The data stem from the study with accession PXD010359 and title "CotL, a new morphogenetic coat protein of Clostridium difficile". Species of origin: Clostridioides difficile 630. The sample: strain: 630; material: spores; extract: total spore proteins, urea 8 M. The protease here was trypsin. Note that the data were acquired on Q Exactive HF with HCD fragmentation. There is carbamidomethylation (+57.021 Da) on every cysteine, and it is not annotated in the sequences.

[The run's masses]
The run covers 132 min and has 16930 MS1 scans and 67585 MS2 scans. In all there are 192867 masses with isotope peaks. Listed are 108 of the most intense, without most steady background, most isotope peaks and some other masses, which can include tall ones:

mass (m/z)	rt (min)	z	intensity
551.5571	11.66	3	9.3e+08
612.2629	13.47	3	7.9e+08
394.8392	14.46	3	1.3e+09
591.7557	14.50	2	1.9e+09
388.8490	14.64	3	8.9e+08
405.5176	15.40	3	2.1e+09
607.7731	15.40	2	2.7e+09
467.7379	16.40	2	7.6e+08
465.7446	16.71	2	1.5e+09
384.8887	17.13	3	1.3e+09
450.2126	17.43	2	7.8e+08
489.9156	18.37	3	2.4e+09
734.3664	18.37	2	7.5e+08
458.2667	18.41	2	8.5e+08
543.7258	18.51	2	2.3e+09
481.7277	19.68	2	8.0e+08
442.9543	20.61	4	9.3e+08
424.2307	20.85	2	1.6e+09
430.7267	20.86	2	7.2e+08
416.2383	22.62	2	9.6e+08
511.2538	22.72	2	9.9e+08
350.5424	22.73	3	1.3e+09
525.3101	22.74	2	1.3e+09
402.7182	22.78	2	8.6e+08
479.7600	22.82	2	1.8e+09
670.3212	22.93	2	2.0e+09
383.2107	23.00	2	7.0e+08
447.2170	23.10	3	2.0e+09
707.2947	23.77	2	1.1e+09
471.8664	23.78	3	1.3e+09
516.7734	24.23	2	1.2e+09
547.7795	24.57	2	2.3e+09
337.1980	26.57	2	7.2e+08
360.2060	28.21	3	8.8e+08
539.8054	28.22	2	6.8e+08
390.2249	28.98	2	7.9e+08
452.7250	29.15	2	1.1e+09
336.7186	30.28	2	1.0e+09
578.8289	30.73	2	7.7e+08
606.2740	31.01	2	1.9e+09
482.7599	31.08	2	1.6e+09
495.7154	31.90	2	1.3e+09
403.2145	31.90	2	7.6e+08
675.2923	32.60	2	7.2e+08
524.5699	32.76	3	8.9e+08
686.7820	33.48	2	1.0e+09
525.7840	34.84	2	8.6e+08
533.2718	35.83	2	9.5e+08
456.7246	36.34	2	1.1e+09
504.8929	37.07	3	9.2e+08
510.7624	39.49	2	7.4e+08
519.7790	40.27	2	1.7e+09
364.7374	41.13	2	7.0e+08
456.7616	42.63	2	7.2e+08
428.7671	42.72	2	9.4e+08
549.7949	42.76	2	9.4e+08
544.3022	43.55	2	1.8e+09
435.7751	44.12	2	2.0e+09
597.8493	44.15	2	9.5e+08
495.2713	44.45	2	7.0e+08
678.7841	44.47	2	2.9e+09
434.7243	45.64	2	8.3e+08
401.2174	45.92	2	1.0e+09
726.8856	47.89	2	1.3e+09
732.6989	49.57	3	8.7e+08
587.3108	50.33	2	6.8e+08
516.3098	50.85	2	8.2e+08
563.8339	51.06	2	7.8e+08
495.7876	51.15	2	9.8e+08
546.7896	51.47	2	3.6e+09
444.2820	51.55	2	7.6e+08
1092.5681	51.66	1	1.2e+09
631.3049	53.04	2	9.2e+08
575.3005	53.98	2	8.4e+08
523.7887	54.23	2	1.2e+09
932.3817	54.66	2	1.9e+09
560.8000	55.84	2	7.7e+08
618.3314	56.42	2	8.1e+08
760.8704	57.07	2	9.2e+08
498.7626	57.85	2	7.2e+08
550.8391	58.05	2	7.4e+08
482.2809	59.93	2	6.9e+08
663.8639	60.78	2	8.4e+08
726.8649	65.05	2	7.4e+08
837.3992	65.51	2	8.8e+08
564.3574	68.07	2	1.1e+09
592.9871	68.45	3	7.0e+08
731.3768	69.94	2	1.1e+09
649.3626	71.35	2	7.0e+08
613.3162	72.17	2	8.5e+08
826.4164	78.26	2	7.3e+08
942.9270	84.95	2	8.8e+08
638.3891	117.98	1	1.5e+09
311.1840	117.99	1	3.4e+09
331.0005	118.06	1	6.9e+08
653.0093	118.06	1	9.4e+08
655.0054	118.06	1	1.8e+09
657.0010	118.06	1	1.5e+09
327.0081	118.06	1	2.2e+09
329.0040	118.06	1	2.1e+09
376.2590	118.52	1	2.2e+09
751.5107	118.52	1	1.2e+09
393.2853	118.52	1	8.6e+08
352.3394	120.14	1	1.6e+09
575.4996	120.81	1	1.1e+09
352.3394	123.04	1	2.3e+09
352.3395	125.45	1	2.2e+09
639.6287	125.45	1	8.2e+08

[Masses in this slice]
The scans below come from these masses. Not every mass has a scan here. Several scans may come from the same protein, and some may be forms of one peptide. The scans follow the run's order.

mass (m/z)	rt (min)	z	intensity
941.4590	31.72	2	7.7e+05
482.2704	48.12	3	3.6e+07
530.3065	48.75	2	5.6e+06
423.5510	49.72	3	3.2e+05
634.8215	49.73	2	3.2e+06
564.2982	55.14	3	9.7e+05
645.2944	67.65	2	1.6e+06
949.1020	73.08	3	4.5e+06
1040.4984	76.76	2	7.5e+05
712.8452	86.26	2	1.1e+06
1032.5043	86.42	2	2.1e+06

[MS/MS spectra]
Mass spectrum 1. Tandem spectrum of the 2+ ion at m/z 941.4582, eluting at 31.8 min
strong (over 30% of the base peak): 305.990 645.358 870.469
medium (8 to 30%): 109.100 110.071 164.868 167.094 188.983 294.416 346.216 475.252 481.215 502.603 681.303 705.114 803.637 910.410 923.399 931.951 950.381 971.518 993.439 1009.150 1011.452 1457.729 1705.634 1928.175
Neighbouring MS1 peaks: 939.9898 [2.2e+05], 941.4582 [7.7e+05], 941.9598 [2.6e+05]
Potential peptides:
* TQGHGNSDLTPQGIEQAK at M+1, 0.90
Source protein: Phosphoglycerate mutase (CD630_18140, Q187C3)
Identified fragments: y4 (475.252); y6 (645.358); y8 (870.469); y9 (971.518); y14 (1457.729); b5 (481.215); b9 (910.410); b10 (1011.452); b10-H2O (993.439); p-H2O++ (931.951); Imm-H (110.071)

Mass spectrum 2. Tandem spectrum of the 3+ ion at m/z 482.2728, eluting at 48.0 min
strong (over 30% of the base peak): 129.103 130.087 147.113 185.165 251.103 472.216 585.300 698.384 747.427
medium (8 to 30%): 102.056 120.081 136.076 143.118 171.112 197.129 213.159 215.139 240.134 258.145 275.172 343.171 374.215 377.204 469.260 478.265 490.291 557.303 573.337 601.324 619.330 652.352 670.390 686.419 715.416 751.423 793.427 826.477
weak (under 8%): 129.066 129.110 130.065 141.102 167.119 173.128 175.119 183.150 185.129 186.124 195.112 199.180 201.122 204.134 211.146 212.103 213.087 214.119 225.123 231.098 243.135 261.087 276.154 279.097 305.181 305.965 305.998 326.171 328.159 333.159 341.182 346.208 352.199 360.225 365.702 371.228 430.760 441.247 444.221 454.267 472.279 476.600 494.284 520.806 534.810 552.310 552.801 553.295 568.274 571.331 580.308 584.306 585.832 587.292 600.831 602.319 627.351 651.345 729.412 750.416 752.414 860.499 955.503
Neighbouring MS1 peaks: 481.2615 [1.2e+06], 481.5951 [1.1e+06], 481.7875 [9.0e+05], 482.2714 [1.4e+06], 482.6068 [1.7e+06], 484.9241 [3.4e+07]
Potential peptides:
* RADELIKEITEK, 0.99
Source protein: V-type sodium ATP synthase subunit I (atpI, Q184E8)
Identified fragments: y1 (147.113); y2 (276.154); y3 (377.204); y4 (490.291); y5 (619.330); y6 (747.427); y6++ (374.215); y7 (860.499); y7++ (430.760); b3 (343.171); b4 (472.216); b5 (585.300); b6 (698.384); b7 (826.477); b8++ (478.265); b9++ (534.810); y1-H2O (129.103); y1-NH3 (130.087); y2-H2O (258.145); y4-H2O (472.279); y5-H2O (601.324); y6-H2O (729.412); y6-NH3++ (365.702); y10-NH3++ (600.831); b5-NH3 (568.274); b6-NH3++ (341.182); b8-H2O++ (469.260); a4 (444.221); a5 (557.303); a6 (670.390); p-NH3+++ (476.600); internal IT-H2O (197.129); internal TE-H2O (213.087); internal IT (215.139); internal EL-H2O (225.123); internal TE (231.098); internal EL (243.135); internal IKE (371.228); Imm-E (102.056)

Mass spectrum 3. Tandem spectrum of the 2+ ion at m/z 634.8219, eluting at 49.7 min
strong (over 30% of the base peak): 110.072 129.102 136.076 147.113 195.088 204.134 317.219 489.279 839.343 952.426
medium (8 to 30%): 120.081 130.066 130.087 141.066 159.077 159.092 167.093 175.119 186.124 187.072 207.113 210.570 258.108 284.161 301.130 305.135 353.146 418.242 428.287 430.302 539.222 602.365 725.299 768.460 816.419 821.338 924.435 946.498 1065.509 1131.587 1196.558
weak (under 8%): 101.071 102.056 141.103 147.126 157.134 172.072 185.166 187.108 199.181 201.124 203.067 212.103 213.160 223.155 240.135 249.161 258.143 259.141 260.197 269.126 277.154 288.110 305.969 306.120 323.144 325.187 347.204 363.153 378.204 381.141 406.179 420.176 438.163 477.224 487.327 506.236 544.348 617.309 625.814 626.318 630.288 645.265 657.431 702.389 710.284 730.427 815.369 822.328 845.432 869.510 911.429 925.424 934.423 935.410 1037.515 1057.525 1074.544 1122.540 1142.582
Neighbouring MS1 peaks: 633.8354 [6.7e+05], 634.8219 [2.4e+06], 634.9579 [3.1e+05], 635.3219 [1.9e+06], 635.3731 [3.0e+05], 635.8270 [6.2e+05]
Potential peptides:
* HGQTDWNILGK, 0.99
Source protein: Phosphoglycerate mutase (CD630_18140, Q187C3)
Identified fragments: y1 (147.113); y2 (204.134); y3 (317.219); y4 (430.302); y5 (544.348); y6 (730.427); y8 (946.498); y9 (1074.544); y10 (1131.587); b2 (195.088); b3 (323.144); b5 (539.222); b6 (725.299); b6++ (363.153); b7 (839.343); b7++ (420.176); b8 (952.426); b9 (1065.509); b10 (1122.540); y1-H2O (129.102); y1-NH3 (130.087); y2-H2O (186.124); y2-NH3 (187.108); y9-NH3 (1057.525); b3-H2O (305.135); b3-NH3 (306.120); b4-H2O (406.179); b7-H2O (821.338); b7-NH3 (822.328); b8-H2O (934.423); b8-NH3 (935.410); a2 (167.093); a8 (924.435); a9 (1037.515); p-H2O++ (625.814); p-NH3++ (626.318); internal WN (301.130); Imm-Q (101.071); Imm-H (110.072); Imm-W (159.092)

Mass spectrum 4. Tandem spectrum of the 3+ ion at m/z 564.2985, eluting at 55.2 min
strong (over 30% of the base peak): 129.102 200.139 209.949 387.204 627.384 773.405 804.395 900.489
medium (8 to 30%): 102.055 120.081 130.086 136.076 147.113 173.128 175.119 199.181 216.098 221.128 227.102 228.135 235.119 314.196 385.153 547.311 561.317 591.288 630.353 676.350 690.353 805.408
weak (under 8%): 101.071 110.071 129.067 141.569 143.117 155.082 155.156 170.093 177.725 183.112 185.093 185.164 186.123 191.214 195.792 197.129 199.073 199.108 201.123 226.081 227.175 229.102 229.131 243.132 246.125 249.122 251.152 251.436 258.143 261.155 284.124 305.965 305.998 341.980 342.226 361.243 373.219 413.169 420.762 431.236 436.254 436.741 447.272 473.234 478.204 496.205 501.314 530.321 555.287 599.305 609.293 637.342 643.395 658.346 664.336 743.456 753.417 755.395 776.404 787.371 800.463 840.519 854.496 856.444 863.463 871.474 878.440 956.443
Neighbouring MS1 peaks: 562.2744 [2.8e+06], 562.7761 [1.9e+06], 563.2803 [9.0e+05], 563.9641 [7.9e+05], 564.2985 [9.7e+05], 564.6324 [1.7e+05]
Potential peptides:
* NEPHLVNIPEGETLK at M+1, 0.99
Source protein: Phosphoglycerate mutase (CD630_18140, Q187C3)
Identified fragments: y1 (147.113); y3 (361.243); y5 (547.311); y6 (676.350); y7 (773.405); y7++ (387.204); b4 (478.204); b5 (591.288); b6 (690.353); b7 (804.395); y1-H2O (129.102); y1-NH3 (130.086); y6-H2O (658.346); y7-H2O (755.395); b2-H2O (226.081); b7-NH3 (787.371); a2 (216.098); a7 (776.404); internal PEG (284.124); internal PEGE (413.169); internal PHLV (447.272); internal PHLVN (561.317); Imm-E (102.055); Imm-H (110.071)

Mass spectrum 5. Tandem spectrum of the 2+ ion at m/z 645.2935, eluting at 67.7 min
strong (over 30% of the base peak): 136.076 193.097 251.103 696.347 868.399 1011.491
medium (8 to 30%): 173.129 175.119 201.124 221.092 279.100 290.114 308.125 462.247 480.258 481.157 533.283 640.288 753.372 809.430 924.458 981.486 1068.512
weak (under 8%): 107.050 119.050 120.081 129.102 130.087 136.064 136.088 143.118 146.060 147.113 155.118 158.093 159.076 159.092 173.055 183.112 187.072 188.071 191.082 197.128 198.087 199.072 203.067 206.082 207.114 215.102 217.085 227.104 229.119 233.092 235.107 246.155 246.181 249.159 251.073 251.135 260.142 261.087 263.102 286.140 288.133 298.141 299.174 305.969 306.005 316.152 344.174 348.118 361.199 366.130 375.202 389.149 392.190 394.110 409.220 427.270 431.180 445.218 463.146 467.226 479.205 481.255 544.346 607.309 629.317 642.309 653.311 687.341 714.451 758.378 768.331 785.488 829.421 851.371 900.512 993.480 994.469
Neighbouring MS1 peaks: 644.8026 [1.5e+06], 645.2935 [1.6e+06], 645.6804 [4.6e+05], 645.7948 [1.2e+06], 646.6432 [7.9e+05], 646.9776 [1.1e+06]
Potential peptides:
* DYSDIYATWR, 0.99
Source protein: Phosphoglycerate mutase (CD630_18140, Q187C3)
Identified fragments: y1 (175.119); y2 (361.199); y3 (462.247); y4 (533.283); y5 (696.347); y6 (809.430); y7 (924.458); y8 (1011.491); b2 (279.100); b3 (366.130); b4 (481.157); y1-NH3 (158.093); y2-NH3 (344.174); y3-NH3 (445.218); y8-H2O (993.480); y8-NH3 (994.469); b2-H2O (261.087); b3-H2O (348.118); b4-H2O (463.146); a2 (251.103); internal DI-CO (201.124); internal SD (203.067); internal YA-CO (207.114); internal DI (229.119); internal YA (235.107); internal TW-CO (260.142); internal TW (288.133); internal SDI-H2O (298.141); internal SDI (316.152); Imm-Y (136.076); Imm-W (159.092)
Likely co-fragmented peptide: GYSIDLCAYAR, 2+, precursor 644.80. Ions: b2 (221.092); y2 (246.155); b3 (308.125); y3 (409.220); y4 (480.258); y5 (640.288); y6 (753.372); y7 (868.399); y8 (981.486); y9 (1068.512)

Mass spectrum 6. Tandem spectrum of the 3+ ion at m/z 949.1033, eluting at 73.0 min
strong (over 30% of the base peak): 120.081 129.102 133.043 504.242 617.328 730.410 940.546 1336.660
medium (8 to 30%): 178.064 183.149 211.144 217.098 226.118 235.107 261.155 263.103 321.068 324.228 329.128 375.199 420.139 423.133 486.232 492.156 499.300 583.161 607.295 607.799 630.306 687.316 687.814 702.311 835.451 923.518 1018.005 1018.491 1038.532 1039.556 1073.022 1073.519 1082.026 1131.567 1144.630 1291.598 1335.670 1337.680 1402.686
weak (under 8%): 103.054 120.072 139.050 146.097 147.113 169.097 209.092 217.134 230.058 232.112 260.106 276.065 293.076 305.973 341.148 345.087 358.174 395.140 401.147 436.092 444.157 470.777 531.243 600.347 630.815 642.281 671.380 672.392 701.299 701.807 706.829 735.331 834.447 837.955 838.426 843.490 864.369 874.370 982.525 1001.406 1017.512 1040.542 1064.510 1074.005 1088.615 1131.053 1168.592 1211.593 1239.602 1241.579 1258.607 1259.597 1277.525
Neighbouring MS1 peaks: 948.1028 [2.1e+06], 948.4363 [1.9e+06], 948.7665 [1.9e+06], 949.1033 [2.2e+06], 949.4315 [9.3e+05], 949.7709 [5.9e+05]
Potential peptides:
* FDCCVQ(deam)TEEGSKEEGFPILLENNK at M+1, 0.60
* FDCCVQTEEGSKEEGFPILLENNK at M+2, 0.30
Either deamidation, or the instrument picked a heavier isotope.
Source protein: V-type sodium ATP synthase subunit I (atpI, Q184E8)
Identified fragments (best match): y1 (147.113); y2 (261.155); y3 (375.199); y4 (504.242); y5 (617.328); y6 (730.410); y7 (843.490); y8 (940.546); y8++ (470.777); y10 (1144.630); y18++ (1017.512); y19++ (1082.026); y20++ (1131.567); y21++ (1211.593); y22++ (1291.598); b2 (263.103); b3 (423.133); b4 (583.161); b17++ (1001.406); y1-H2O (129.102); y3-NH3 (358.174); y4-H2O (486.232); y8-NH3 (923.518); y19-H2O++ (1073.022); y19-NH3++ (1073.519); a2 (235.107); a3 (395.140); internal PI-CO (183.149); internal PI (211.144); internal CV-CO (232.112); internal CV (260.106); internal DC (276.065); internal CC-CO (293.076); internal CC (321.068); internal PIL (324.228); internal CCV (420.139); internal DCC (436.092); Imm-F (120.081); Imm-C(cam) (133.043); y18++ isotope (1018.005)

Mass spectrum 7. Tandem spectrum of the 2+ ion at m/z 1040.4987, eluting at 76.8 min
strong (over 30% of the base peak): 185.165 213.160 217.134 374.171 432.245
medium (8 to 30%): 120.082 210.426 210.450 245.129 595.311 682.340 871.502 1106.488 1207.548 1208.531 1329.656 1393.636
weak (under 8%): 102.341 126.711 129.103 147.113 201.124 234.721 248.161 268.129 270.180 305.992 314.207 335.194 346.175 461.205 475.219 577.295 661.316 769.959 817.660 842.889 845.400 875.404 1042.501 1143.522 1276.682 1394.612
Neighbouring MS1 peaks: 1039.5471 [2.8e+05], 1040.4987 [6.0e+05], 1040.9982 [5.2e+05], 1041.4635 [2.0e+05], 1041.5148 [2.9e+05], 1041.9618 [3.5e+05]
Potential peptides:
* LVTPFESVTNM(ox)YSYPSTK, 0.99
Source protein: V-type sodium ATP synthase subunit I (atpI, Q184E8)
Identified fragments: y1 (147.113); y2 (248.161); y3 (335.194); y4 (432.245); y5 (595.311); y6 (682.340); y7 (845.400); y9 (1106.488); y10 (1207.548); y12 (1393.636); b2 (213.160); b3 (314.207); y1-H2O (129.103); y5-H2O (577.295); a2 (185.165); internal VT (201.124); internal PF-CO (217.134); internal PF (245.129); internal TPF (346.175); internal PFE (374.171); internal PFES (461.205); internal TPFE (475.219); Imm-F (120.082)

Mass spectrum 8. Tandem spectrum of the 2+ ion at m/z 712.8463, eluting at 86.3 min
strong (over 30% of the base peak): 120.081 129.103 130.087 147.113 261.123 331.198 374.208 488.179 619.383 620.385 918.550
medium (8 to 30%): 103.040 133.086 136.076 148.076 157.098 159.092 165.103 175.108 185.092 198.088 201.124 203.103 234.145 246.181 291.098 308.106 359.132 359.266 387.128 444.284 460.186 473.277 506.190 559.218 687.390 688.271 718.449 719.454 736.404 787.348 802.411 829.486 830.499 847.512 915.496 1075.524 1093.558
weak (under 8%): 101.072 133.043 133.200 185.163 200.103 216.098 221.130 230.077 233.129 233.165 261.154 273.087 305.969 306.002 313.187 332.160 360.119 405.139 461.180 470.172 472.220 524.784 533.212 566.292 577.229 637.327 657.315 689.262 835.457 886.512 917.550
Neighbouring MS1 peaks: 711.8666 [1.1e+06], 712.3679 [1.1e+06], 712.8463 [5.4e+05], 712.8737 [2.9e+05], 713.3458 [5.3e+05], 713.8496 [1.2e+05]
Potential peptides:
* TTFCLN(deam)GWLPSK, 0.99
Source protein: V-type sodium ATP synthase subunit I (atpI, Q184E8)
Identified fragments: y1 (147.113); y2 (234.145); y3 (331.198); y4 (444.284); y6 (687.390); y7 (802.411); y8 (915.496); y9 (1075.524); b2 (203.103); y1-H2O (129.103); y1-NH3 (130.087); y3-H2O (313.187); b2-H2O (185.092); b3-H2O (332.160); a2 (175.108); internal LN(deam)GW (472.220); Imm-F (120.081); Imm-C(cam) (133.043); Imm-W (159.092)

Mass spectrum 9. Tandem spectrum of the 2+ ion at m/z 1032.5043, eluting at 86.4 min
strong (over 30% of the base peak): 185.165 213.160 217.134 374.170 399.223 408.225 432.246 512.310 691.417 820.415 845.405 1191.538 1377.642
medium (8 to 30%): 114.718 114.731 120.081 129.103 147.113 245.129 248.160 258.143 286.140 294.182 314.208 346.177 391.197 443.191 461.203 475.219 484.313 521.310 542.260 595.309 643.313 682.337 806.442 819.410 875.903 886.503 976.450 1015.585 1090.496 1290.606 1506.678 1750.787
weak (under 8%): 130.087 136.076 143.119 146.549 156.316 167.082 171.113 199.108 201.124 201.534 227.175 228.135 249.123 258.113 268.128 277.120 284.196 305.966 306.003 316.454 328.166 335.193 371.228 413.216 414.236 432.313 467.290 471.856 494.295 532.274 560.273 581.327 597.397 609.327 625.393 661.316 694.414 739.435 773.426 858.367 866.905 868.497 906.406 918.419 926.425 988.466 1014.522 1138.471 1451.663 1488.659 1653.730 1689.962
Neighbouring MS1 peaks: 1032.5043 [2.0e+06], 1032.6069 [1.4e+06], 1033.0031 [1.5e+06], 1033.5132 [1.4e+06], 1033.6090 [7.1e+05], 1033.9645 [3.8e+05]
Against scan 7, the neutral mass is about 15.99 Da lighter. Recurring here: scan 7's b3, y1, y2, y3, y4, y5, y6 and y7. Shifted by that mass: that scan's y9 to 1090.496, y10 to 1191.538, y12 to 1377.642.
Potential peptides:
* LVTPFESVTNMYSYPSTK, 0.99
Source protein: V-type sodium ATP synthase subunit I (atpI, Q184E8)
Identified fragments: y1 (147.113); y2 (248.160); y3 (335.193); y4 (432.246); y5 (595.309); y6 (682.337); y7 (845.405); y8 (976.450); y9 (1090.496); y10 (1191.538); y11 (1290.606); y12 (1377.642); y13 (1506.678); y15 (1750.787); y15++ (875.903); y16++ (926.425); b2 (213.160); b3 (314.208); y1-H2O (129.103); y1-NH3 (130.087); y4-H2O (414.236); y13-H2O (1488.659); y15-H2O++ (866.905); a2 (185.165); internal PST-H2O (268.128); internal PST (286.140); internal TPF-H2O (328.166); internal TPF (346.177); internal PFE (374.170); internal PFES (461.203); internal TPFE (475.219); internal PFESV (560.273); internal PFESVT (661.316); Imm-F (120.081); Imm-Y (136.076)

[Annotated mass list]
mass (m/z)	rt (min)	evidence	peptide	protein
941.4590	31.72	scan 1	TQGHGNSDLTPQGIEQAK at M+1	Phosphoglycerate mutase (Q187C3)
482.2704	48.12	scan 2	RADELIKEITEK	atpI
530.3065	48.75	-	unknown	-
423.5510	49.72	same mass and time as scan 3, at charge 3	HGQTDWNILGK	Phosphoglycerate mutase (Q187C3)
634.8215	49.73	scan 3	HGQTDWNILGK	Phosphoglycerate mutase (Q187C3)
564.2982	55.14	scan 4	NEPHLVNIPEGETLK at M+1	Phosphoglycerate mutase (Q187C3)
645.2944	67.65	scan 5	DYSDIYATWR	Phosphoglycerate mutase (Q187C3)
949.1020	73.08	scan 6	FDCCVQ(deam)TEEGSKEEGFPILLENNK at M+1 (uncertain)	atpI
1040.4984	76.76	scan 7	LVTPFESVTNM(ox)YSYPSTK	atpI
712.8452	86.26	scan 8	TTFCLN(deam)GWLPSK	atpI
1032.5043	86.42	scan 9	LVTPFESVTNMYSYPSTK	atpI

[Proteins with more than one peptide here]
- Scans 1, 3, 4 and 5: 4 peptides of Phosphoglycerate mutase (CD630_18140, Q187C3). These scans cover residues 10-38 and 100-124 of its 213 residues.
- Scans 2, 6, 7, 8 and 9: 4 peptides of V-type sodium ATP synthase subunit I (atpI, Q184E8). These scans cover residues 286-351 of its 641 residues.